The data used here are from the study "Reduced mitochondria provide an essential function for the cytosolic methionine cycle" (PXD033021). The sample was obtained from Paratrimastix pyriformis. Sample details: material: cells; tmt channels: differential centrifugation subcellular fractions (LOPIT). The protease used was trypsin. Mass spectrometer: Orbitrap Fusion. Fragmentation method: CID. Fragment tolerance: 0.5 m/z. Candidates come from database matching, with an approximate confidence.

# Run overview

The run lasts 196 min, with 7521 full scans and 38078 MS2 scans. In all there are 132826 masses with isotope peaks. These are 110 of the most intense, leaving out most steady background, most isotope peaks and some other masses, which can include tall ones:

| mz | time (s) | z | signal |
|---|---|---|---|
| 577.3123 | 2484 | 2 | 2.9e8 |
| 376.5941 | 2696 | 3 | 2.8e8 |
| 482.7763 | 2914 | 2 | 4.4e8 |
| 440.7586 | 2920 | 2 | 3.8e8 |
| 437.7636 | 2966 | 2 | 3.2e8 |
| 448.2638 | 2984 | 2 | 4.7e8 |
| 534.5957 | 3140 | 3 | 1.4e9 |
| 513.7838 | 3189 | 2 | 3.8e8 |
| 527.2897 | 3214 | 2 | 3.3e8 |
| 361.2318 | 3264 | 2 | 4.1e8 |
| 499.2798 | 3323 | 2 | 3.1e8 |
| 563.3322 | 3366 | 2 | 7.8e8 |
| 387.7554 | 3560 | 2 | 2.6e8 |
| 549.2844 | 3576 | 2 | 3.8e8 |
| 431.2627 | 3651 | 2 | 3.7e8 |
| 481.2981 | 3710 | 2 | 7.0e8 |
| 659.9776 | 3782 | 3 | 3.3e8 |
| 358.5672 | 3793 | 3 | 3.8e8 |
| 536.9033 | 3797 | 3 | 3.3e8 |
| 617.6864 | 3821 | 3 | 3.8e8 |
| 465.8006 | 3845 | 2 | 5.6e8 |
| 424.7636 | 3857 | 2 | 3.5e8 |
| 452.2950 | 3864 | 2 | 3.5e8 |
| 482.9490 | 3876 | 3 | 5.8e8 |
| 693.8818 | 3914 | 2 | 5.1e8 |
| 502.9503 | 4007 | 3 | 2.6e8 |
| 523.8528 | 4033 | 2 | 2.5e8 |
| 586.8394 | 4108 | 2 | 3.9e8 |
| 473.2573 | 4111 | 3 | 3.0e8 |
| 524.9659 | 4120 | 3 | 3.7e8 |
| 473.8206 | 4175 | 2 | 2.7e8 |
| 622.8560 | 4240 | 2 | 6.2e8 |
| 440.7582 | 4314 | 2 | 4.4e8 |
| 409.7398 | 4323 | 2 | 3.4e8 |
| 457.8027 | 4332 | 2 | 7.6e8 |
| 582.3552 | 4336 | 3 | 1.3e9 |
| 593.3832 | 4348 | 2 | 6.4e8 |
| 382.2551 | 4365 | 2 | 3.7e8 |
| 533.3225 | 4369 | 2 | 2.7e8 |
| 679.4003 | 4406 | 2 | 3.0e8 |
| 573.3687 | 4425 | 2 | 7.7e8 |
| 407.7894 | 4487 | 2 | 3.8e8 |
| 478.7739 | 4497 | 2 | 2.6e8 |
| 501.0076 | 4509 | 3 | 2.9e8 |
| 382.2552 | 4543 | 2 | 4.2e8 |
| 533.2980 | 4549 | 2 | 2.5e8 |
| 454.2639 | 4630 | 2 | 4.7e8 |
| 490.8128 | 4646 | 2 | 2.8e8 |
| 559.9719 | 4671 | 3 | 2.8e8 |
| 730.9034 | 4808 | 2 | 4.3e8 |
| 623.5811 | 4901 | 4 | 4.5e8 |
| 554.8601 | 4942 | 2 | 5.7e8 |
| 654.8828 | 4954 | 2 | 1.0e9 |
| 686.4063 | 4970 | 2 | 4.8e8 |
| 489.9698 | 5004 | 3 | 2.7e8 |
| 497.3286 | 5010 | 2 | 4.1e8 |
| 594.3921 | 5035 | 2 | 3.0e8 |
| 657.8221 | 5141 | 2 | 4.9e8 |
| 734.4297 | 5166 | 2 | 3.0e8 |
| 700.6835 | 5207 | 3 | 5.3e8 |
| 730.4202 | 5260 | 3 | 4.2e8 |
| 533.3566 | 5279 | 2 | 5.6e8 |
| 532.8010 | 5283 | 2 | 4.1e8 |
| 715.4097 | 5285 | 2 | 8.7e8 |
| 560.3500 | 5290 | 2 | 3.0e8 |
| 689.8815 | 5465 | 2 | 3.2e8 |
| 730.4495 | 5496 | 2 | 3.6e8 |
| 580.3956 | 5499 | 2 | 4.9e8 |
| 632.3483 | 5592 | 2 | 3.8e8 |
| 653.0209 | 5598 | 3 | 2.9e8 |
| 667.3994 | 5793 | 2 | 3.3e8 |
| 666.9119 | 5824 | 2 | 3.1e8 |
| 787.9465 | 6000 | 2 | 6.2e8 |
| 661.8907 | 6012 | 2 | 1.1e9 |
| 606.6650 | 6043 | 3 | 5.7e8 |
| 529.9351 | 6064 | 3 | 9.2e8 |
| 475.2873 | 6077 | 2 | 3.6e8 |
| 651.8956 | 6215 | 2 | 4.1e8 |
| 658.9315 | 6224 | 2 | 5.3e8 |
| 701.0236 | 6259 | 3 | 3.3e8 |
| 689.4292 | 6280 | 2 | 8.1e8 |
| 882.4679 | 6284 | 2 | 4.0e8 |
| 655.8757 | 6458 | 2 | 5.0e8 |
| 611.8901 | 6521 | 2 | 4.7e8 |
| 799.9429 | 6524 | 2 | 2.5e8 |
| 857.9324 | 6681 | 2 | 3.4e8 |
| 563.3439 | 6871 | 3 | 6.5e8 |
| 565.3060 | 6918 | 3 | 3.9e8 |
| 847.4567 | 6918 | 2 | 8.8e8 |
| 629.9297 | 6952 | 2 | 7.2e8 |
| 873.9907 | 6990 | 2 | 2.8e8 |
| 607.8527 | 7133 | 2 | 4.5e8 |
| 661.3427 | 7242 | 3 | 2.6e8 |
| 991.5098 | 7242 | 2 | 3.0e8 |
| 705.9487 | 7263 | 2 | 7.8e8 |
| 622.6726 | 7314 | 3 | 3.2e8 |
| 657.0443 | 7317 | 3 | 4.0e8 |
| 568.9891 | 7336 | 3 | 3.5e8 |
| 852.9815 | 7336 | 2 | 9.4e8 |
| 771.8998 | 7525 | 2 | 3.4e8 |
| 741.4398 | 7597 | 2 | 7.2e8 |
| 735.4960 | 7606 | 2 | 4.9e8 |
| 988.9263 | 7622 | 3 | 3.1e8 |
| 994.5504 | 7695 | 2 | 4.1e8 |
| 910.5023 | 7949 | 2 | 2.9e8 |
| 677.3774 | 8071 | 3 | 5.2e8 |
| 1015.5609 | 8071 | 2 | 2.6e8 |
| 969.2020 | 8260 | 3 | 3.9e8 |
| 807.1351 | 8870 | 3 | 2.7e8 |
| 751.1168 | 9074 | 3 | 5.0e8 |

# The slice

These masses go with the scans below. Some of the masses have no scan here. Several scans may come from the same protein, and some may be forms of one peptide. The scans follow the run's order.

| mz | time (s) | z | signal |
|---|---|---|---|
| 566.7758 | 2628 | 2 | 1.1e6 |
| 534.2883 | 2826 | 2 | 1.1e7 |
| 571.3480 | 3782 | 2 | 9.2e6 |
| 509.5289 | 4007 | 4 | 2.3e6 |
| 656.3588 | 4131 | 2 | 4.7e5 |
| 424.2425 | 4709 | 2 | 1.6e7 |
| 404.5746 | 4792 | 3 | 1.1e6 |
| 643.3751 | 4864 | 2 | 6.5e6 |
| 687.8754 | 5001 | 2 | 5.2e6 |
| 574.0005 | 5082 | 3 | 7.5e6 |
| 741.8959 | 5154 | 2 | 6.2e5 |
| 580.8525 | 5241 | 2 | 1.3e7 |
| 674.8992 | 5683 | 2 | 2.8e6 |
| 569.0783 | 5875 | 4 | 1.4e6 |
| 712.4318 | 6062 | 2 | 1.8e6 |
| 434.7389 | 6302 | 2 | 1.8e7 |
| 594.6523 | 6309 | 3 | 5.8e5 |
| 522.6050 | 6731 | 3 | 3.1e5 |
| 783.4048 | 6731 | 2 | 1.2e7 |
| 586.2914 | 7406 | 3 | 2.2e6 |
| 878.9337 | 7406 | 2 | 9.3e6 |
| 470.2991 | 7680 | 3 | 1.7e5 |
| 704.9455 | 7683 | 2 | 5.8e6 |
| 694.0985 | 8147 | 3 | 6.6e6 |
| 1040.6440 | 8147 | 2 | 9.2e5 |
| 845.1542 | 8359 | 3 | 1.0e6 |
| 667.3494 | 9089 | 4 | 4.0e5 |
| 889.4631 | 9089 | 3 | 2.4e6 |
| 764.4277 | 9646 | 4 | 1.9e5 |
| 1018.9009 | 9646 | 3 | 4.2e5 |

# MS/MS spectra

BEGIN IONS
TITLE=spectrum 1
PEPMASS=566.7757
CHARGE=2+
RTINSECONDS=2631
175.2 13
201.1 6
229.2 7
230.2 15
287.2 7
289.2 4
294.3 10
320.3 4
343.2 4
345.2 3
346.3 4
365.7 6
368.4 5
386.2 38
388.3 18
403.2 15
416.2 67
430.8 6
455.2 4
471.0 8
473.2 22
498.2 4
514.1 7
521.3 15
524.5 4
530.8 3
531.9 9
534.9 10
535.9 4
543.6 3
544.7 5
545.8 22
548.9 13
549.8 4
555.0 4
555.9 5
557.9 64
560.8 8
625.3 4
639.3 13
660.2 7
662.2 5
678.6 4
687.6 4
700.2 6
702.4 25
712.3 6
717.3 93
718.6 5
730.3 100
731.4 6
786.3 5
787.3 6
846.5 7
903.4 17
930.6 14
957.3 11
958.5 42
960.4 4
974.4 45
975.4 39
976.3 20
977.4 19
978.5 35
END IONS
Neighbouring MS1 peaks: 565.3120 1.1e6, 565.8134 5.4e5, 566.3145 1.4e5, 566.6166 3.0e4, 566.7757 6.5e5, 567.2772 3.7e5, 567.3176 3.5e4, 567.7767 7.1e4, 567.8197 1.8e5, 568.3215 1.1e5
Annotation: y1+ at 175.2 | y3+ at 403.2 | y6+ at 717.3 | y7+ at 846.5 | b1+ at 287.2 | b2+ at 416.2 | b3+ at 473.2 | b5+ at 730.3 | b7+ at 958.5 | y2-NH3+ at 289.2 | y3-NH3+ at 386.2 | b3-H2O+ at 455.2 | b5-H2O+ at 712.3 | a2+ at 388.3 | a5+ at 702.4 | precursor-H2O++ at 557.9 | b5+ iso1 at 731.4
Matches:
* [TMT6plex]-GEGPC[Carbamidomethyl]PMR - confident
Source protein: Uncharacterized protein (PAPYR_652, A0ABQ8UVQ0)

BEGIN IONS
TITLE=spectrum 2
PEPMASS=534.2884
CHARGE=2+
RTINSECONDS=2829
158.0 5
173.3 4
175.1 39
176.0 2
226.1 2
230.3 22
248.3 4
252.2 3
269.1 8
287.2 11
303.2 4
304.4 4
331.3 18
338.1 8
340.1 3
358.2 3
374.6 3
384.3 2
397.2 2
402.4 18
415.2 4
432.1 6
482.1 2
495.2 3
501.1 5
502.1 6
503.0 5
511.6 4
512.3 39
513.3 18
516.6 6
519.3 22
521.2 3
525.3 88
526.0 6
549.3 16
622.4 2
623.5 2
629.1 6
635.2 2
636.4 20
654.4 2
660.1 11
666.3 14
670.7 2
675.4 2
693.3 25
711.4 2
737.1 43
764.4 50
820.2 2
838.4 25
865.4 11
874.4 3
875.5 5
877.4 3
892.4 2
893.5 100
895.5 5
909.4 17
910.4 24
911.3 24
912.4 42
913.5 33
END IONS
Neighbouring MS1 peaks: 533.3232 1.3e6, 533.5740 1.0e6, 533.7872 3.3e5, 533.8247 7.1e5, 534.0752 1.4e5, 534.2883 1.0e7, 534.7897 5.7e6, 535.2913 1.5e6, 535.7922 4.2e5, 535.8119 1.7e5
Annotation: y1+ at 175.1 | y4+ at 432.1 | y5+ at 519.3 | y6+ at 666.3 | b1+ at 331.3 | b2+ at 402.4 | b3+ at 549.3 | b4+ at 636.4 | b5+ at 693.3 | b6+ at 764.4 | b7+ at 893.5 | y1-NH3+ at 158.0 | y2-NH3+ at 287.2 | y3-NH3+ at 358.2 | y4-NH3+ at 415.2 | b2-H2O+ at 384.3 | b5-H2O+ at 675.4 | b7-H2O+ at 875.5 | a1+ at 303.2 | precursor-H2O++ at 525.3
Matches:
* [TMT6plex]-TAFSGAER - confident
Source protein: Ribose 5-phosphate isomerase B (PAPYR_7787, A0ABQ8UER4)

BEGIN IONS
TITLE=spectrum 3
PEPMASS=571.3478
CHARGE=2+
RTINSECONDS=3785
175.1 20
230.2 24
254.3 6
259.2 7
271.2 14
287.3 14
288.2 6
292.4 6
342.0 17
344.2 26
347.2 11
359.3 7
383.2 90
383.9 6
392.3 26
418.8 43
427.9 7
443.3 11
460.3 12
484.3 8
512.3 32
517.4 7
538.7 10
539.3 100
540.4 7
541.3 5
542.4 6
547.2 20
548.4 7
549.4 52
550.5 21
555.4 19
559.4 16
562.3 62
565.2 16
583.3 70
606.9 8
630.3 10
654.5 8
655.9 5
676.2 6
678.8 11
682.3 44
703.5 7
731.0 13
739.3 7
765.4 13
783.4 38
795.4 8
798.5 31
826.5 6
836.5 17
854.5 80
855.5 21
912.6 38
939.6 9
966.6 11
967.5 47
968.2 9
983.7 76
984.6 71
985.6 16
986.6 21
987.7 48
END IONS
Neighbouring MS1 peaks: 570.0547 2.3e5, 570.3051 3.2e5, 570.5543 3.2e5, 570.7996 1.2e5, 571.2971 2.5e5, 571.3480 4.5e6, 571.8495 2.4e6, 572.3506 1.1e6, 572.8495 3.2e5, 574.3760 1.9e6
Annotation: y1+ at 175.1 | y2+ at 288.2 | y3+ at 359.3 | y4+ at 460.3 | y5+ at 559.4 | y6+ at 630.3 | y8+ at 798.5 | y9+ at 855.5 | b1+ at 287.3 | b2+ at 344.2 | b4+ at 512.3 | b5+ at 583.3 | b6+ at 682.3 | b7+ at 783.4 | b8+ at 854.5 | b9+ at 967.5 | y4-NH3+ at 443.3 | y5-NH3+ at 542.4 | b5-H2O+ at 565.2 | b7-H2O+ at 765.4 | b8-H2O+ at 836.5 | a1+ at 259.2 | a4+ at 484.3 | a5+ at 555.4 | a6+ at 654.5 | a8+ at 826.5 | y2-NH3+ or y5-H2O++ at 271.2 | precursor-H2O++ at 562.3
Matches:
* [TMT6plex]-GGPAAVTAIR - confident
Source protein: Uncharacterized protein (PAPYR_652, A0ABQ8UVQ0)

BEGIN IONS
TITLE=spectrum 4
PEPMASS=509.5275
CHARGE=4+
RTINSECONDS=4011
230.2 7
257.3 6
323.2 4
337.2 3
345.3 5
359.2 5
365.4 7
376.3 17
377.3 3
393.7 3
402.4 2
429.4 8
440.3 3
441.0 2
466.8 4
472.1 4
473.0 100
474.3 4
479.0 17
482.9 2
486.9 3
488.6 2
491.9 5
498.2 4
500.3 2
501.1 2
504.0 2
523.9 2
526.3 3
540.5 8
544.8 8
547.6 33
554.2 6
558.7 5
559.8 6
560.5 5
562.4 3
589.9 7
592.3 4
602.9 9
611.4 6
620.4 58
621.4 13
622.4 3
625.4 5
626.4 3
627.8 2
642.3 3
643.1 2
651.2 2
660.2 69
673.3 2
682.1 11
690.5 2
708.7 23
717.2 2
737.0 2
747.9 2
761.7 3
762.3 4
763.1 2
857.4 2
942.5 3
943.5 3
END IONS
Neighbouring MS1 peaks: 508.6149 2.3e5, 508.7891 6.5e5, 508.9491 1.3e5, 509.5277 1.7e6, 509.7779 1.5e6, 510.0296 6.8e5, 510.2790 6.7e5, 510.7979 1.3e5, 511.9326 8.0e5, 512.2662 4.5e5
Annotation: y1+ at 376.3 | y5+ at 857.4 | y6++ at 479.0 | y7++ at 547.6 | y8++ at 611.4 | y9++ at 660.2 | y10++ at 708.7 | y10+++ at 473.0 | b1+ at 345.3 | b3+ at 620.4 | b6+ at 942.5 | b8++ at 589.9 | b9++ at 625.4 | b10++ at 682.1 | a3+ at 592.3 | y1+ iso1 at 377.3 | b3+ iso1 at 621.4
Matches:
* [TMT6plex]-DQFPPQHVALC[Carbamidomethyl]HK[TMT6plex] - confident
Source protein: Uncharacterized protein (PAPYR_11845, A0ABQ8U5D1)

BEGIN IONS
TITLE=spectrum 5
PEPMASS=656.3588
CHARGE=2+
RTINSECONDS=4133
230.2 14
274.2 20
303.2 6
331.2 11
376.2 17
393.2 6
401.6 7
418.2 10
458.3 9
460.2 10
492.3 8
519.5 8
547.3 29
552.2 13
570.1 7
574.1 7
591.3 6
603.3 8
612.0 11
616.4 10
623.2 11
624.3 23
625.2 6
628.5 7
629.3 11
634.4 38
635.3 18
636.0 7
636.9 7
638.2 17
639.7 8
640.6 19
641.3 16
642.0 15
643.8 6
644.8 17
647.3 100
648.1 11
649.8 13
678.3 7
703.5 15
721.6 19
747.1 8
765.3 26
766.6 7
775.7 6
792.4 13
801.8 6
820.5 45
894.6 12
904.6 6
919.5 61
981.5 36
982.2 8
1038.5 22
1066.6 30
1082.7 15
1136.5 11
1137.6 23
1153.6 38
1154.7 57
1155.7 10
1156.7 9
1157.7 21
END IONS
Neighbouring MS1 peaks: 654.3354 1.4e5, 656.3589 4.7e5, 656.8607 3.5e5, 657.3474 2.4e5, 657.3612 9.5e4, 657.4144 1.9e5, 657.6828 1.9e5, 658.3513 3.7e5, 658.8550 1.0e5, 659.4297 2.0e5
Annotation: y3+ at 393.2 | y4+ at 492.3 | y5+ at 591.3 | y6+ at 678.3 | y8+ at 894.6 | y9+ at 981.5 | b1+ at 331.2 | b2+ at 418.2 | b3+ at 547.3 | b4+ at 634.4 | b6+ at 820.5 | b7+ at 919.5 | b8+ at 1066.6 | b9+ at 1137.6 | y3-NH3+ at 376.2 | b5-H2O+ at 703.5 | a1+ at 303.2 | a6+ at 792.4 | precursor-H2O++ at 647.3 | b4+ iso1 at 635.3
Matches:
* [TMT6plex]-TSESSVVFAR - confident
Source protein: Dipeptidyl peptidase IV (CD26) (PAPYR_7888, A0ABQ8UBU6)

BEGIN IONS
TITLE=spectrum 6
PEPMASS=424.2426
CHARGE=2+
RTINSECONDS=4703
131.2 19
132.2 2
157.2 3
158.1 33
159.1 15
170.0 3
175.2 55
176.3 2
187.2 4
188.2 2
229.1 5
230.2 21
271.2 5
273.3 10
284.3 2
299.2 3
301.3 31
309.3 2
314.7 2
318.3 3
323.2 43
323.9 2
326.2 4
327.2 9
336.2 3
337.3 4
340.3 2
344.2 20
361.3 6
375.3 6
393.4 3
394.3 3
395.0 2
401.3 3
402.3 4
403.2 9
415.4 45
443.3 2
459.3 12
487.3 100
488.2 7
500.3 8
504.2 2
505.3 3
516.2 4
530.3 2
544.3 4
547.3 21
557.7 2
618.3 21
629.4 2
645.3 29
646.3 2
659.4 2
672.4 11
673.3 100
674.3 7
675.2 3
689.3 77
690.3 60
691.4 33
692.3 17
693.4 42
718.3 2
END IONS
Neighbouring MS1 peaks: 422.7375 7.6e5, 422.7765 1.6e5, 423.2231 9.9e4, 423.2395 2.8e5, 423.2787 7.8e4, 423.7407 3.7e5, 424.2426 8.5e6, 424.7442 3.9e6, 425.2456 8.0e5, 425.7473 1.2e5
Annotation: none made
Matches: unidentified

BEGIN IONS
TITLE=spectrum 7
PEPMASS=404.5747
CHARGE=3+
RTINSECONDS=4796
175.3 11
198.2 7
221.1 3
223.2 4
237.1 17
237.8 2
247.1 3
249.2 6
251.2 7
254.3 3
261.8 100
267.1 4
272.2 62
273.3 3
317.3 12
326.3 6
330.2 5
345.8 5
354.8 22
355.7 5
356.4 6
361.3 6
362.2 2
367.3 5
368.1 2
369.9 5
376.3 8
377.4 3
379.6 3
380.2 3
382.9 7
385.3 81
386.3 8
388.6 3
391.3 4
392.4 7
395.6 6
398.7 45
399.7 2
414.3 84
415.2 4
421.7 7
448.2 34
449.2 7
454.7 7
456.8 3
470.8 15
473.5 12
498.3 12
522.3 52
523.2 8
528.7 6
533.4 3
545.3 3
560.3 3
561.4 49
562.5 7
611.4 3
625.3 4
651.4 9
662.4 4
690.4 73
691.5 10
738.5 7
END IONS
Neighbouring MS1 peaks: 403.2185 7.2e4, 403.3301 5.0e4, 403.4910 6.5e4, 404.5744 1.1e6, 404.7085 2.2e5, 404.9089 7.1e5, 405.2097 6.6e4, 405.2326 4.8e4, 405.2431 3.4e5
Annotation: y1+ at 175.3 | y2+ at 272.2 | y3+ at 385.3 | y4+ at 522.3 | y4++ at 261.8 | y5+ at 651.4 | y5++ at 326.3 | b2+ at 448.2 | b3+ at 561.4 | b4+ at 690.4 | b5++ at 414.3 | b6++ at 470.8 | y5-H2O++ at 317.3 | a3+ at 533.4 | precursor-H2O+++ at 398.7 | y3+ iso1 at 386.3 | b2+ iso1 at 449.2 | y4+ iso1 at 523.2 | b3+ iso1 at 562.5 | b4+ iso1 at 691.5
Matches:
* [TMT6plex]-FALEHLPR - confident
Source protein: Uncharacterized protein (PAPYR_11591, A0ABQ8U3E5)

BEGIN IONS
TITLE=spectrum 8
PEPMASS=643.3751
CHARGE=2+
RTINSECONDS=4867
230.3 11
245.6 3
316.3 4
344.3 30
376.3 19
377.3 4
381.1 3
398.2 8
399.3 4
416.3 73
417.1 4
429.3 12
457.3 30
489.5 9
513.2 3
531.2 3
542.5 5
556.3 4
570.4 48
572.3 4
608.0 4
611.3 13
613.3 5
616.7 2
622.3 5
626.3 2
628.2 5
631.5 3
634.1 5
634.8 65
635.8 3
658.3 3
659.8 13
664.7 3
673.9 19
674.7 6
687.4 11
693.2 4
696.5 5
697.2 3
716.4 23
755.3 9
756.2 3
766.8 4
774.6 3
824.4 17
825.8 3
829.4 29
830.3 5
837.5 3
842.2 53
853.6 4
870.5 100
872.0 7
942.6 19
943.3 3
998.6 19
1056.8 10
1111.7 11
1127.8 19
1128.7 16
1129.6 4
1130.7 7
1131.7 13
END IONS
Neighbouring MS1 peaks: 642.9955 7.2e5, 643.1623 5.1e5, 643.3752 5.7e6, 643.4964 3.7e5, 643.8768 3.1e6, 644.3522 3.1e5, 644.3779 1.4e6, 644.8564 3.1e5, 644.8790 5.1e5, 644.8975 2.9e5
Annotation: y3+ at 416.3 | y6+ at 716.4 | y7+ at 829.4 | y8+ at 942.6 | b1+ at 344.3 | b2+ at 457.3 | b3+ at 570.4 | b6+ at 870.5 | b7+ at 998.6 | b8+ at 1111.7 | y3-H2O+ at 398.2 | b6-NH3+ at 853.6 | a1+ at 316.3 | a2+ at 429.3 | a3+ at 542.5 | precursor-H2O++ at 634.8 | y7+ iso1 at 830.3
Matches:
* [TMT6plex]-NLLANDQLR - confident
Source protein: G domain-containing protein (PAPYR_1202, A0ABQ8UT84)

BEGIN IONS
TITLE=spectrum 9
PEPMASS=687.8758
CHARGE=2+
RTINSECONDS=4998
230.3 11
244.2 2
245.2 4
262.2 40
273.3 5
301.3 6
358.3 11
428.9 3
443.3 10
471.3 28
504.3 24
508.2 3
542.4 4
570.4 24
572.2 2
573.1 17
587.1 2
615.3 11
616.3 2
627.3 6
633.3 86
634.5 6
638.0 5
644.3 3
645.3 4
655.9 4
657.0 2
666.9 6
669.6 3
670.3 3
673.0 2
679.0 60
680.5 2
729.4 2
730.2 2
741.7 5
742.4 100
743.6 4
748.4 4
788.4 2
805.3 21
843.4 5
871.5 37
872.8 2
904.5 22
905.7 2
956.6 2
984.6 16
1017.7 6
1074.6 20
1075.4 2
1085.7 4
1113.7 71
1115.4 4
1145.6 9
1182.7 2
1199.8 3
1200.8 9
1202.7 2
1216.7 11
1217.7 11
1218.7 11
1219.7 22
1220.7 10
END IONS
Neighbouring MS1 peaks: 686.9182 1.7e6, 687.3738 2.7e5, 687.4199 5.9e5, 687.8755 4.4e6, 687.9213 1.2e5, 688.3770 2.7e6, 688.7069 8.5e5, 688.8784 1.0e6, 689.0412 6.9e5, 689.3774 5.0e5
Annotation: y2+ at 262.2 | y4+ at 504.3 | y5+ at 633.3 | y6+ at 748.4 | y7+ at 805.3 | y8+ at 904.5 | y9+ at 1017.7 | y10+ at 1074.6 | b1+ at 301.3 | b2+ at 358.3 | b3+ at 471.3 | b4+ at 570.4 | b5+ at 627.3 | b6+ at 742.4 | b7+ at 871.5 | b8+ at 984.6 | b9+ at 1113.7 | b10+ at 1200.8 | y2-H2O+ at 244.2 | y2-NH3+ at 245.2 | y5-H2O+ at 615.3 | y7-NH3+ at 788.4 | b10-H2O+ at 1182.7 | a1+ at 273.3 | a3+ at 443.3 | a4+ at 542.4 | a7+ at 843.4 | a8+ at 956.6 | a9+ at 1085.7 | precursor-H2O++ at 679.0 | b6+ iso1 at 743.6
Matches:
* [TMT6plex]-AGLVGDELESR - confident
Source protein: Vacuolar protein sorting-associated protein 11 homolog (PAPYR_4711, A0ABQ8UJK0)

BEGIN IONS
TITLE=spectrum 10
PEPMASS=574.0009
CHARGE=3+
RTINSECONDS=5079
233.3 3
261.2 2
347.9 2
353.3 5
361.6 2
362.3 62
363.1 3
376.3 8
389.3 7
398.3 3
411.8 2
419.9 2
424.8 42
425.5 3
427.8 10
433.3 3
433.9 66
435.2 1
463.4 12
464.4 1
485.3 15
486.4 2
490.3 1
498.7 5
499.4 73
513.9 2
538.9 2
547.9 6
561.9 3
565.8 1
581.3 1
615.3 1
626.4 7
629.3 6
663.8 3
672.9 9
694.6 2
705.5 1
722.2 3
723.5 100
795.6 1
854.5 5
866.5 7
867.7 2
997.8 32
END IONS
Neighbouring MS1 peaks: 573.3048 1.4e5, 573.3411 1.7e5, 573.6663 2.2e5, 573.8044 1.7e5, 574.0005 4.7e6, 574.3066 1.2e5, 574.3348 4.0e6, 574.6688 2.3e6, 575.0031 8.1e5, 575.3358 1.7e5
Annotation: y1+ at 376.3 | y2+ at 463.4 | y3+ at 626.4 | y4+ at 723.5 | y4++ at 362.3 | y5+ at 854.5 | y5++ at 427.8 | b3+ at 581.3 | b4+ at 694.6 | b4++ at 347.9 | b5++ at 398.3 | b6+ at 866.5 | b6++ at 433.9 | b7+ at 997.8 | b7++ at 499.4 | b8++ at 547.9 | b9++ at 629.3 | b10++ at 672.9 | b5-H2O++ at 389.3 | b6-H2O++ at 424.8 | y2+ iso1 at 464.4 | b6+ iso1 at 867.7
Matches:
* [TMT6plex]-HTLITAMPYSK[TMT6plex] - confident
Source protein: Uncharacterized protein (PAPYR_11845, A0ABQ8U5D1)

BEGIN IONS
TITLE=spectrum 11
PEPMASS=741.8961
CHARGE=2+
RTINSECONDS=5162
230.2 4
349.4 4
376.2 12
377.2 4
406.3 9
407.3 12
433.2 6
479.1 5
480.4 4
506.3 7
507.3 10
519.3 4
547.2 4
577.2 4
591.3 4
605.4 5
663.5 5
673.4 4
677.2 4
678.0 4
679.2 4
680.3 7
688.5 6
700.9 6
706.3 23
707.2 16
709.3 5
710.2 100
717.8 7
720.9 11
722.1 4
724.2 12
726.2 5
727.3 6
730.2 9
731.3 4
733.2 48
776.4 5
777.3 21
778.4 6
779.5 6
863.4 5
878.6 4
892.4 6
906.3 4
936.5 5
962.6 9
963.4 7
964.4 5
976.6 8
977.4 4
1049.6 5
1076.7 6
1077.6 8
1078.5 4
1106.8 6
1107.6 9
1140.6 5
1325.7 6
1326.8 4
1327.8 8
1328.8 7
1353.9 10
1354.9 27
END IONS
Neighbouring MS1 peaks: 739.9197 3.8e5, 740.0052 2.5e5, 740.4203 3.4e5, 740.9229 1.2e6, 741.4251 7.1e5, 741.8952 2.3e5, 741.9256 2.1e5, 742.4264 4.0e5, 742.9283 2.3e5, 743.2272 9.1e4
Annotation: y1+ at 376.2 | y3+ at 605.4 | y5+ at 777.3 | y6+ at 892.4 | y8+ at 1140.6 | b3+ at 591.3 | b4+ at 706.3 | b6+ at 878.6 | b8+ at 1107.6 | b4-H2O+ at 688.5 | precursor-H2O++ at 733.2 | y1+ iso1 at 377.2 | y5+ iso1 at 778.4
Matches:
* [TMT6plex]-ITFDGDNDK[TMT6plex] - confident
Source protein: Dipeptidyl peptidase IV (CD26) (PAPYR_7888, A0ABQ8UBU6)

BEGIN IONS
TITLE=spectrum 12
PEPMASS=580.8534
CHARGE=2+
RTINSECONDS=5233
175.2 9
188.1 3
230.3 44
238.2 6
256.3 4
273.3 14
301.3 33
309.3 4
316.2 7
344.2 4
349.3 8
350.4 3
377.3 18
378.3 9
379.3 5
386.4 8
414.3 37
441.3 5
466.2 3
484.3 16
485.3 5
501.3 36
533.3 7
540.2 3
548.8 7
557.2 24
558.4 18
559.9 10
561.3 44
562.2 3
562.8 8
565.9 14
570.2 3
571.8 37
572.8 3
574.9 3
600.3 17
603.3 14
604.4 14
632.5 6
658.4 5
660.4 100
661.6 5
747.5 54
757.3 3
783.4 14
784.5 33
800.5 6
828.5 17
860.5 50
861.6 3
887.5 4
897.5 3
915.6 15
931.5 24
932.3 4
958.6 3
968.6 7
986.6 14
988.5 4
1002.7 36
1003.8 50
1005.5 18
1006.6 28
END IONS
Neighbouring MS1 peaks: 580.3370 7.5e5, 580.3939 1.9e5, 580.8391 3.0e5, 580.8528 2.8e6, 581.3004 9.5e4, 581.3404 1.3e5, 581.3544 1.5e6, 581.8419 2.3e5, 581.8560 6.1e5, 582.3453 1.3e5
Annotation: y1+ at 175.2 | y5+ at 501.3 | y6+ at 600.3 | y7+ at 747.5 | y8+ at 860.5 | b1+ at 301.3 | b2+ at 414.3 | b3+ at 561.3 | b4+ at 660.4 | b6+ at 828.5 | b7+ at 915.6 | b8+ at 986.6 | y3-NH3+ at 316.2 | y5-NH3+ at 484.3 | b7-H2O+ at 897.5 | b8-H2O+ at 968.6 | a1+ at 273.3 | a2+ at 386.4 | a3+ at 533.3 | a4+ at 632.5 | a7+ at 887.5 | a8+ at 958.6 | precursor-H2O++ at 571.8 | y5-NH3+ iso1 at 485.3 | b3+ iso1 at 562.2 | y8+ iso1 at 861.6
Matches:
* [TMT6plex]-ALFVPASAR - confident
Source protein: Uncharacterized protein (PAPYR_11845, A0ABQ8U5D1)

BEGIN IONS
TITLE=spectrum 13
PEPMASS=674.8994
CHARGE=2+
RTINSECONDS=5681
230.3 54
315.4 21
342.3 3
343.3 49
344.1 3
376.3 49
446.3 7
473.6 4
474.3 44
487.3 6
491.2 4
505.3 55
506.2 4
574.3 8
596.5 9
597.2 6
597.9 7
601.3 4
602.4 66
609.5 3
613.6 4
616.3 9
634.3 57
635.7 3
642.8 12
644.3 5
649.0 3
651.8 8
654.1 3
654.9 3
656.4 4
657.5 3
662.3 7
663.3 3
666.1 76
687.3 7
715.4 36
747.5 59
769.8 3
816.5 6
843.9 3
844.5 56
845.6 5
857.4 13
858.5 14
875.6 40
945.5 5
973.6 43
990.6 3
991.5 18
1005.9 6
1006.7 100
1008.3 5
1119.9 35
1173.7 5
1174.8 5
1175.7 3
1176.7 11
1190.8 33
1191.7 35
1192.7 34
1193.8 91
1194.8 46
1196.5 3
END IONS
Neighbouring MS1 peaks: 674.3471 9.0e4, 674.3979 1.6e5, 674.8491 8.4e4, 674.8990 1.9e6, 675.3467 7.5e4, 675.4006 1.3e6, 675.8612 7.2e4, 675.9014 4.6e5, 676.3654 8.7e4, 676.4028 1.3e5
Annotation: y1+ at 376.3 | y2+ at 505.3 | y3+ at 634.3 | y4+ at 747.5 | y5+ at 875.6 | y6+ at 1006.7 | b1+ at 343.3 | b2+ at 474.3 | b3+ at 602.4 | b4+ at 715.4 | b5+ at 844.5 | b6+ at 973.6 | y2-H2O+ at 487.3 | y3-H2O+ at 616.3 | y5-H2O+ at 857.4 | y5-NH3+ at 858.5 | a1+ at 315.4 | a2+ at 446.3 | a3+ at 574.3 | a5+ at 816.5 | precursor-H2O++ at 666.1 | y2+ iso1 at 506.2 | b5+ iso1 at 845.6
Matches:
* [TMT6plex]-LMQLEEK[TMT6plex] - confident
Source protein: Vacuolar protein sorting-associated protein 11 homolog (PAPYR_4711, A0ABQ8UJK0)

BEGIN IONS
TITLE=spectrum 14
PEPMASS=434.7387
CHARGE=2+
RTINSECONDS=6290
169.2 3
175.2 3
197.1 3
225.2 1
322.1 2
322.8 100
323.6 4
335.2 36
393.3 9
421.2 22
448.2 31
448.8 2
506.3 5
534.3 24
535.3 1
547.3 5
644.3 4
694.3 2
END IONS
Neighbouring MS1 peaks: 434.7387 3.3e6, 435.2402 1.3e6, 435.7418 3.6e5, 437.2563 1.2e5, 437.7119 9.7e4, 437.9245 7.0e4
Annotation: none made
Matches: none found

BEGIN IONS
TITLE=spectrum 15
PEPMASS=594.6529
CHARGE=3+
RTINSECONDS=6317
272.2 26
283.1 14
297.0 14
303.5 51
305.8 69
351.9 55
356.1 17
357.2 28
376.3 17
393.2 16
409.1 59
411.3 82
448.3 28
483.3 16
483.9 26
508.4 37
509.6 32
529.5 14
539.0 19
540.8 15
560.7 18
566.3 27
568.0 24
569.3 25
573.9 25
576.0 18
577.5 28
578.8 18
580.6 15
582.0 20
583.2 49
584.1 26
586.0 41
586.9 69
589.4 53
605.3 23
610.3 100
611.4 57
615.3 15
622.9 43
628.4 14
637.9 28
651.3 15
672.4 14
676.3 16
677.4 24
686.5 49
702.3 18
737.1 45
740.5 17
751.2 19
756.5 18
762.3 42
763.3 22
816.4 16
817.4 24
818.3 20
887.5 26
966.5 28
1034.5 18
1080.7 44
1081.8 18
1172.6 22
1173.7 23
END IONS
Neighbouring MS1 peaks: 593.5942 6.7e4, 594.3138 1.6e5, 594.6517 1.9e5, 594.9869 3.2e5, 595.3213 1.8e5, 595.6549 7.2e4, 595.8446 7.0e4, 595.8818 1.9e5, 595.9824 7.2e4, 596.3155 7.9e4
Annotation: y2+ at 272.2 | y5+ at 610.3 | y5++ at 305.8 | y9+ at 1080.7 | y9++ at 540.8 | y10++ at 589.4 | y11++ at 637.9 | y12++ at 686.5 | b4+ at 411.3 | b5+ at 508.4 | b6+ at 605.3 | b11+ at 1172.6 | b11++ at 586.9 | b4-H2O+ at 393.2 | y9+ iso1 at 1081.8
Matches:
* PISLPPPPDEEPQLPR - fairly confident
Source protein: Uncharacterized protein (PAPYR_11845, A0ABQ8U5D1)

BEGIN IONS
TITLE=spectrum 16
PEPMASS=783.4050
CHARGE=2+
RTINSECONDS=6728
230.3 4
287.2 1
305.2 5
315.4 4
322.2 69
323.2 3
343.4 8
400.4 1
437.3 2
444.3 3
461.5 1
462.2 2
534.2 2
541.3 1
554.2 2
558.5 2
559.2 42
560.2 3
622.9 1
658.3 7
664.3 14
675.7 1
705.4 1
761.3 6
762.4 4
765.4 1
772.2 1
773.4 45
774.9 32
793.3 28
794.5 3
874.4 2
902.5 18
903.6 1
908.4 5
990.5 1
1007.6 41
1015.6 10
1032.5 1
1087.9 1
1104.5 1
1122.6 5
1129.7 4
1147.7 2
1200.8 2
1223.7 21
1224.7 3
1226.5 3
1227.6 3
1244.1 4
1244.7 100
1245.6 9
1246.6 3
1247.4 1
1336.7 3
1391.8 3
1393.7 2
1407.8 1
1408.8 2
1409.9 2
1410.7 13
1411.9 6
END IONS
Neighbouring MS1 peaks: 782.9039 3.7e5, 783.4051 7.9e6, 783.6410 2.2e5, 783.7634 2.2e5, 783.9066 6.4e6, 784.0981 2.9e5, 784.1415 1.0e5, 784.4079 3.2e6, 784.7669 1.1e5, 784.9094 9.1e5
Annotation: y2+ at 322.2 | y5+ at 664.3 | y6+ at 793.3 | y7+ at 908.4 | y8+ at 1007.6 | y9+ at 1122.6 | y10+ at 1223.7 | b1+ at 343.4 | b2+ at 444.3 | b3+ at 559.2 | b4+ at 658.3 | b5+ at 773.4 | b6+ at 902.5 | b7+ at 1015.6 | b8+ at 1129.7 | b9+ at 1244.7 | b10+ at 1391.8 | y2-NH3+ at 305.2 | b9-NH3+ at 1227.6 | a1+ at 315.4 | precursor-H2O++ at 774.9 | b3+ iso1 at 560.2 | y6+ iso1 at 794.5 | b6+ iso1 at 903.6 | y10+ iso1 at 1224.7 | b9+ iso1 at 1245.6
Matches:
* [TMT6plex]-ITDVDELNDFR - confident
Source protein: Uncharacterized protein (PAPYR_11591, A0ABQ8U3E5)

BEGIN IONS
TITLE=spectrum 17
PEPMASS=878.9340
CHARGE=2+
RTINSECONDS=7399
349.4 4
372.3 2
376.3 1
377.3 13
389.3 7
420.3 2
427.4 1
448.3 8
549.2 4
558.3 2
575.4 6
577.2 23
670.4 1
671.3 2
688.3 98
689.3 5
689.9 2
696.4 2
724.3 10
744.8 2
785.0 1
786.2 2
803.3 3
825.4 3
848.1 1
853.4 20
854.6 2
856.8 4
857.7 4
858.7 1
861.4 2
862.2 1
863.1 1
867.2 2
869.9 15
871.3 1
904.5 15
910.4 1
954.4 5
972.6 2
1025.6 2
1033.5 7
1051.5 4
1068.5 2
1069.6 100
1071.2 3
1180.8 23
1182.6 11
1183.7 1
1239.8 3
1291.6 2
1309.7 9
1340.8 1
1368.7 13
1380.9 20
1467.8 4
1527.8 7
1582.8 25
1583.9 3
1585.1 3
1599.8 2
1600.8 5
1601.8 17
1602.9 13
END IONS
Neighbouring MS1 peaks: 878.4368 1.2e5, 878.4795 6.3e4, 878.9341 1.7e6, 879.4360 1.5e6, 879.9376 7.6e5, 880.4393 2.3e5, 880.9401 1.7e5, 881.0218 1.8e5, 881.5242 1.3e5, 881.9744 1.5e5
Annotation: y3+ at 389.3 | y5+ at 575.4 | y6+ at 688.3 | y7+ at 803.3 | y8+ at 904.5 | y9+ at 1033.5 | y10+ at 1180.8 | y11+ at 1309.7 | y12+ at 1380.9 | b1+ at 377.3 | b2+ at 448.3 | b3+ at 577.2 | b4+ at 724.3 | b5+ at 853.4 | b6+ at 954.4 | b7+ at 1069.6 | b8+ at 1182.6 | b9+ at 1239.8 | b10+ at 1368.7 | b11+ at 1467.8 | b12+ at 1582.8 | y11-H2O+ at 1291.6 | b7-H2O+ at 1051.5 | a1+ at 349.4 | a2+ at 420.3 | a3+ at 549.2 | a4+ at 696.4 | a5+ at 825.4 | precursor-H2O++ at 869.9 | y6+ iso1 at 689.3 | b5+ iso1 at 854.6 | b8+ iso1 at 1183.7 | b12+ iso1 at 1583.9
Matches:
* [TMT6plex]-FAEFETDLGEVDR - confident
Source protein: Uncharacterized protein (PAPYR_11591, A0ABQ8U3E5)

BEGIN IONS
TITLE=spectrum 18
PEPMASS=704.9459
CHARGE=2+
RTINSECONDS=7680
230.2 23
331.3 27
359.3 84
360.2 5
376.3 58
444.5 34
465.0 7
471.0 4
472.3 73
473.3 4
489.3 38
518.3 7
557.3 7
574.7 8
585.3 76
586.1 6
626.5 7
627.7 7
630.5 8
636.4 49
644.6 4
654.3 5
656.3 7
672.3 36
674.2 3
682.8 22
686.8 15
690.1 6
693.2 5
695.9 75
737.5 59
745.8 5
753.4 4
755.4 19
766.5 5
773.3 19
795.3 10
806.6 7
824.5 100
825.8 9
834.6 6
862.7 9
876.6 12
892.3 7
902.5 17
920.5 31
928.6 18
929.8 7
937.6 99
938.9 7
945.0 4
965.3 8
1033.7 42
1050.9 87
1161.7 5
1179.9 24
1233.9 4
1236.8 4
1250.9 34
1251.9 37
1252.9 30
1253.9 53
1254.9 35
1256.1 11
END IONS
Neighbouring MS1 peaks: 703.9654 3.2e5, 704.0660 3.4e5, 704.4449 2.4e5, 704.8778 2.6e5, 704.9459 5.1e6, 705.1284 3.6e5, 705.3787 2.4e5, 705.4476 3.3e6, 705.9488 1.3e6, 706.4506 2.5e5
Annotation: y1+ at 376.3 | y2+ at 489.3 | y3+ at 636.4 | y4+ at 737.5 | y5+ at 824.5 | y6+ at 937.6 | y7+ at 1050.9 | b1+ at 359.3 | b2+ at 472.3 | b3+ at 585.3 | b4+ at 672.3 | b5+ at 773.3 | b6+ at 920.5 | b7+ at 1033.7 | y5-H2O+ at 806.6 | b5-H2O+ at 755.4 | b6-H2O+ at 902.5 | a1+ at 331.3 | a3+ at 557.3 | precursor-H2O++ at 695.9 | b1+ iso1 at 360.2 | b2+ iso1 at 473.3 | b3+ iso1 at 586.1
Matches:
* [TMT6plex]-EILSTFLK[TMT6plex] - confident
Source protein: Ribose 5-phosphate isomerase B (PAPYR_7787, A0ABQ8UER4)

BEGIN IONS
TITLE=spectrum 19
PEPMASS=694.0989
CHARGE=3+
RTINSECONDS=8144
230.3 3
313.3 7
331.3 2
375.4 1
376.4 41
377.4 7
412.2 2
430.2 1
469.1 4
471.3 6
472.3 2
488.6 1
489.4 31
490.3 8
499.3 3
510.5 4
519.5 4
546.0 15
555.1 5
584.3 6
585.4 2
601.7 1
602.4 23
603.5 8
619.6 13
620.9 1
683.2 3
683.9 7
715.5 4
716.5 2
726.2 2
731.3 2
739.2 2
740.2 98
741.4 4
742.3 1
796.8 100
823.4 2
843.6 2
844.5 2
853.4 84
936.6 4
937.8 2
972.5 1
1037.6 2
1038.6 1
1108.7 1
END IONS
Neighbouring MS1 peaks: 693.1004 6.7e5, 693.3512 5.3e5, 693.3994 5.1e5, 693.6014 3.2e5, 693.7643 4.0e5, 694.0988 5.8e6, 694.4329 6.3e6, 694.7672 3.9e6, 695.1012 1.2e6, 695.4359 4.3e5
Annotation: y1+ at 376.4 | y2+ at 489.4 | y3+ at 602.4 | y4+ at 715.5 | y5+ at 843.6 | b3+ at 499.3 | b6+ at 823.4 | b7+ at 936.6 | b7++ at 469.1 | b8+ at 1037.6 | b8++ at 519.5 | b9+ at 1108.7 | b9++ at 555.1 | b10++ at 619.6 | b12++ at 740.2 | b13++ at 796.8 | b14++ at 853.4 | y3-H2O+ at 584.3 | b8-H2O++ at 510.5 | b9-H2O++ at 546.0 | y1+ iso1 at 377.4 | y2+ iso1 at 490.3 | y3-H2O+ iso1 at 585.4 | y3+ iso1 at 603.5 | y4+ iso1 at 716.5 | b8+ iso1 at 1038.6
Matches:
* [TMT6plex]-TPAPVQITAEQILLK[TMT6plex] - confident
Source protein: Uncharacterized protein (PAPYR_11591, A0ABQ8U3E5)

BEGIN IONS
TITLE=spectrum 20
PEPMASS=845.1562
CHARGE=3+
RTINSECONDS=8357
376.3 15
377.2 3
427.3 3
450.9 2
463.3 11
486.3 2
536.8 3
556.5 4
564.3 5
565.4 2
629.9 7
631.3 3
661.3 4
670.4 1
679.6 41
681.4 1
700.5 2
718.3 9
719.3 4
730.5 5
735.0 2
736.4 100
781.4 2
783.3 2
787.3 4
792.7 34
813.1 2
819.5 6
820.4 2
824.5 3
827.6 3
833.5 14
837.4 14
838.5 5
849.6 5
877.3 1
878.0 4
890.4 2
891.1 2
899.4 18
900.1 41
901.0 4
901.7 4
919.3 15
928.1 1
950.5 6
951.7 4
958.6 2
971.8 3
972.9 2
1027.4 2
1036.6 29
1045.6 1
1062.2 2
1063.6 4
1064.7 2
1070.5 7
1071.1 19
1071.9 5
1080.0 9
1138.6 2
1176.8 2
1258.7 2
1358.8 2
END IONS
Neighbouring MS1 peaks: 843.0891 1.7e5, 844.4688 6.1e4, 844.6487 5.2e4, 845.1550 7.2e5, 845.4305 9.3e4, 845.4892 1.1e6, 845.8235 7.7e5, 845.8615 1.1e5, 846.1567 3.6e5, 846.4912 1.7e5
Annotation: y1+ at 376.3 | y2+ at 463.3 | y3+ at 564.3 | y5+ at 736.4 | y6+ at 837.4 | y7+ at 950.5 | y8+ at 1063.6 | b4+ at 631.3 | b5+ at 730.5 | b6+ at 787.3 | b11+ at 1258.7 | b12++ at 679.6 | b14++ at 792.7 | b16++ at 899.4 | b20++ at 1080.0 | y4-H2O+ at 661.3 | y5-H2O+ at 718.3 | y6-H2O+ at 819.5 | b17-H2O++ at 919.3 | b20-H2O++ at 1070.5 | y1+ iso1 at 377.2 | y3+ iso1 at 565.4 | y5-H2O+ iso1 at 719.3 | y6+ iso1 at 838.5 | y8+ iso1 at 1064.7
Matches:
* [TMT6plex]-TQTAVGIATGEVILITGDTSK[TMT6plex] - confident
Source protein: Vacuolar protein sorting-associated protein 11 homolog (PAPYR_4711, A0ABQ8UJK0)

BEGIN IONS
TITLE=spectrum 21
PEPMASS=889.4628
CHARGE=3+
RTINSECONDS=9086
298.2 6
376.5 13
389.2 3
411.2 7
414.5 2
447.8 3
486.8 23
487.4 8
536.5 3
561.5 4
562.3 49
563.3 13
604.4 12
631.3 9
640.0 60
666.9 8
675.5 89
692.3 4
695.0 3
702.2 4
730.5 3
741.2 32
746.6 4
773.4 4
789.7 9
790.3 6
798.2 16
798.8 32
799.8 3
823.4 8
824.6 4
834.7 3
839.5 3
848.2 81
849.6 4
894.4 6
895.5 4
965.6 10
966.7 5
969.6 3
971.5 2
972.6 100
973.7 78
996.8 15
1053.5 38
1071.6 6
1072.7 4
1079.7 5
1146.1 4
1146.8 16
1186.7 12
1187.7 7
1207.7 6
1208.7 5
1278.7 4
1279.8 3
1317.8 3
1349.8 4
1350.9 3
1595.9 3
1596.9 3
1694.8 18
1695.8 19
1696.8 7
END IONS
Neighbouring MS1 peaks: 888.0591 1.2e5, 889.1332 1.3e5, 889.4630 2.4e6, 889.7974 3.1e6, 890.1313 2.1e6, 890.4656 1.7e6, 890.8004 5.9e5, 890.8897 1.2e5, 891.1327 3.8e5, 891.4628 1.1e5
Annotation: y1+ at 376.5 | y2+ at 562.3 | y4+ at 746.6 | y6+ at 972.6 | y6++ at 486.8 | y7+ at 1071.6 | y7++ at 536.5 | y8+ at 1186.7 | y9+ at 1317.8 | y10++ at 695.0 | y11++ at 730.5 | b2+ at 414.5 | b4+ at 692.3 | b5+ at 823.4 | b6+ at 894.4 | b7+ at 965.6 | b8+ at 1079.7 | b9+ at 1207.7 | b9++ at 604.4 | b10+ at 1278.7 | b10++ at 640.0 | b11+ at 1349.8 | b12++ at 741.2 | b13+ at 1595.9 | b13++ at 798.8 | b14+ at 1694.8 | b14++ at 848.2 | b17++ at 996.8 | b18++ at 1053.5 | b19++ at 1146.1 | b13-H2O++ at 789.7 | b10-H2O++ or b10-NH3++ at 631.3 | y3+ or b11++ at 675.5 | y2+ iso1 at 563.3 | b7+ iso1 at 966.7 | y6+ iso1 at 973.7 | y7+ iso1 at 1072.7 | y8+ iso1 at 1187.7 | b9+ iso1 at 1208.7 | b10+ iso1 at 1279.8 | b11+ iso1 at 1350.9 | b13+ iso1 at 1596.9 | b14+ iso1 at 1695.8
Matches:
* [TMT6plex]-AIYDMAANQAAMDVPEAIWK[TMT6plex] - confident
Source protein: Uncharacterized protein (PAPYR_11591, A0ABQ8U3E5)

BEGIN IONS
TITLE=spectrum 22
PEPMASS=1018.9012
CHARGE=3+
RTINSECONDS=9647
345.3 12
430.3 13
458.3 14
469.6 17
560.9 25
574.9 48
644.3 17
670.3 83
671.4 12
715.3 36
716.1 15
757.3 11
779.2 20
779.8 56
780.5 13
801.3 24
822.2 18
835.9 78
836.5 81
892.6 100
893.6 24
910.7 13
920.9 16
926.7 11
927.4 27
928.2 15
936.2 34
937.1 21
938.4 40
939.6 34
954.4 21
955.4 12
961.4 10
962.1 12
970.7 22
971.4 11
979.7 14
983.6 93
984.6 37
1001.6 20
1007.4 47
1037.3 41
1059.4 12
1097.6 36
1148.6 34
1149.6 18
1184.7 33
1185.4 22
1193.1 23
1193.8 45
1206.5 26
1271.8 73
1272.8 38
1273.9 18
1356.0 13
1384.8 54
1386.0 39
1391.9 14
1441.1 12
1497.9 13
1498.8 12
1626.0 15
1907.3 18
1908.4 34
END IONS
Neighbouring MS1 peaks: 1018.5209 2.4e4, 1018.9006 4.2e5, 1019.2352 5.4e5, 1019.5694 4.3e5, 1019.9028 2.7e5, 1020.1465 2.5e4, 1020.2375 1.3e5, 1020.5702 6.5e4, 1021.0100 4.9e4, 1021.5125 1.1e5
Annotation: y4+ at 430.3 | y6+ at 644.3 | y9+ at 983.6 | y10+ at 1097.6 | y11+ at 1184.7 | y12+ at 1271.8 | y13+ at 1384.8 | y14+ at 1497.9 | y15+ at 1626.0 | y18++ at 954.4 | y20++ at 1059.4 | y22++ at 1193.1 | y25++ at 1356.0 | b1+ at 345.3 | b2+ at 458.3 | b4+ at 670.3 | b5+ at 801.3 | b6+ at 938.4 | b6++ at 469.6 | b8+ at 1148.6 | b8++ at 574.9 | b11++ at 715.3 | b12++ at 779.8 | b13++ at 835.9 | b14++ at 892.6 | b15++ at 936.2 | b16++ at 979.7 | b20++ at 1206.5 | b25++ at 1441.1 | y19-H2O++ at 1001.6 | b16-H2O++ at 970.7 | b4+ iso1 at 671.4 | y9+ iso1 at 984.6 | y12+ iso1 at 1272.8 | y13+ iso1 at 1386.0 | y14+ iso1 at 1498.8
Matches:
* [TMT6plex]-DIPDMHPLPALQILSSNPEITLGVVR - confident
Source protein: Vacuolar protein sorting-associated protein 11 homolog (PAPYR_4711, A0ABQ8UJK0)

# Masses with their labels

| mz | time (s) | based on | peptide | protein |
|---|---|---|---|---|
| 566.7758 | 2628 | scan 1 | [TMT6plex]-GEGPC[Carbamidomethyl]PMR | Uncharacterized protein (A0ABQ8UVQ0) |
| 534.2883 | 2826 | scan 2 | [TMT6plex]-TAFSGAER | Ribose 5-phosphate isomerase B (A0ABQ8UER4) |
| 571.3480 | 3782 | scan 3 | [TMT6plex]-GGPAAVTAIR | Uncharacterized protein (A0ABQ8UVQ0) |
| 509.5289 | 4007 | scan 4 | [TMT6plex]-DQFPPQHVALC[Carbamidomethyl]HK[TMT6plex] | Uncharacterized protein (A0ABQ8U5D1) |
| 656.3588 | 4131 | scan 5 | [TMT6plex]-TSESSVVFAR | Dipeptidyl peptidase IV (CD26) (A0ABQ8UBU6) |
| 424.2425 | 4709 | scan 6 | unlabelled | - |
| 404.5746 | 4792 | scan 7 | [TMT6plex]-FALEHLPR | Uncharacterized protein (A0ABQ8U3E5) |
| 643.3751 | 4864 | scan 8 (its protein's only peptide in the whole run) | [TMT6plex]-NLLANDQLR | G domain-containing protein (A0ABQ8UT84) (rests on one peptide) |
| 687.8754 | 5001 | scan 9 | [TMT6plex]-AGLVGDELESR | Vacuolar protein sorting-associated protein 11 homolog (A0ABQ8UJK0) |
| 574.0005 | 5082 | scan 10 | [TMT6plex]-HTLITAMPYSK[TMT6plex] | Uncharacterized protein (A0ABQ8U5D1) |
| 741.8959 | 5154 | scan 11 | [TMT6plex]-ITFDGDNDK[TMT6plex] | Dipeptidyl peptidase IV (CD26) (A0ABQ8UBU6) |
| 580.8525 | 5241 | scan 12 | [TMT6plex]-ALFVPASAR | Uncharacterized protein (A0ABQ8U5D1) |
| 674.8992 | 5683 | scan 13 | [TMT6plex]-LMQLEEK[TMT6plex] | Vacuolar protein sorting-associated protein 11 homolog (A0ABQ8UJK0) |
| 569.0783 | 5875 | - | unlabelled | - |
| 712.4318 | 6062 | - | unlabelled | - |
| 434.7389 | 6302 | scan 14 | unlabelled | - |
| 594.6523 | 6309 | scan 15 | PISLPPPPDEEPQLPR | Uncharacterized protein (A0ABQ8U5D1) |
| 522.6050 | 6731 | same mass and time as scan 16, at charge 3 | [TMT6plex]-ITDVDELNDFR | Uncharacterized protein (A0ABQ8U3E5) |
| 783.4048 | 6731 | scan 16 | [TMT6plex]-ITDVDELNDFR | Uncharacterized protein (A0ABQ8U3E5) |
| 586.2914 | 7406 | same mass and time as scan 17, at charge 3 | [TMT6plex]-FAEFETDLGEVDR | Uncharacterized protein (A0ABQ8U3E5) |
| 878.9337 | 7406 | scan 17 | [TMT6plex]-FAEFETDLGEVDR | Uncharacterized protein (A0ABQ8U3E5) |
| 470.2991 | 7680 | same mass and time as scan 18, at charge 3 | [TMT6plex]-EILSTFLK[TMT6plex] | Ribose 5-phosphate isomerase B (A0ABQ8UER4) |
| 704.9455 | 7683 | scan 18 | [TMT6plex]-EILSTFLK[TMT6plex] | Ribose 5-phosphate isomerase B (A0ABQ8UER4) |
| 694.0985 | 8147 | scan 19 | [TMT6plex]-TPAPVQITAEQILLK[TMT6plex] | Uncharacterized protein (A0ABQ8U3E5) |
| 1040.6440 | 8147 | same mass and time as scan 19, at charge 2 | [TMT6plex]-TPAPVQITAEQILLK[TMT6plex] | Uncharacterized protein (A0ABQ8U3E5) |
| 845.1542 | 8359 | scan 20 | [TMT6plex]-TQTAVGIATGEVILITGDTSK[TMT6plex] | Vacuolar protein sorting-associated protein 11 homolog (A0ABQ8UJK0) |
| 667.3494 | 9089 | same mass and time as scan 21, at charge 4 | [TMT6plex]-AIYDMAANQAAMDVPEAIWK[TMT6plex] | Uncharacterized protein (A0ABQ8U3E5) |
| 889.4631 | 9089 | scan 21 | [TMT6plex]-AIYDMAANQAAMDVPEAIWK[TMT6plex] | Uncharacterized protein (A0ABQ8U3E5) |
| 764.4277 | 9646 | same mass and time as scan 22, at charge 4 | [TMT6plex]-DIPDMHPLPALQILSSNPEITLGVVR | Vacuolar protein sorting-associated protein 11 homolog (A0ABQ8UJK0) |
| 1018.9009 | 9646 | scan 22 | [TMT6plex]-DIPDMHPLPALQILSSNPEITLGVVR | Vacuolar protein sorting-associated protein 11 homolog (A0ABQ8UJK0) |

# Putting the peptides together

- Scans 1 and 3: 2 peptides of Uncharacterized protein (PAPYR_652, A0ABQ8UVQ0). These scans cover residues 262-271 and 332-339 of its 482 residues.
- Scans 2 and 18: 2 peptides of Ribose 5-phosphate isomerase B (PAPYR_7787, A0ABQ8UER4). These scans cover residues 122-137 of its 155 residues.
- Scans 4, 10, 12 and 15: 4 peptides of Uncharacterized protein (PAPYR_11845, A0ABQ8U5D1). These scans cover residues 2-17, 99-107, 162-172 and 221-233 of its 248 residues.
- Scans 5 and 11: 2 peptides of Dipeptidyl peptidase IV (CD26) (PAPYR_7888, A0ABQ8UBU6). These scans cover residues 196-205 and 224-232 of its 820 residues.
- Scans 7, 16, 17, 19 and 21: 5 peptides of Uncharacterized protein (PAPYR_11591, A0ABQ8U3E5). These scans cover residues 15-29, 45-55, 264-271, 472-484 and 487-506 of its 692 residues.
- Scans 9, 13, 20 and 22: 4 peptides of Vacuolar protein sorting-associated protein 11 homolog (PAPYR_4711, A0ABQ8UJK0). These scans cover residues 194-214, 438-444, 709-719 and 844-869 of its 1020 residues.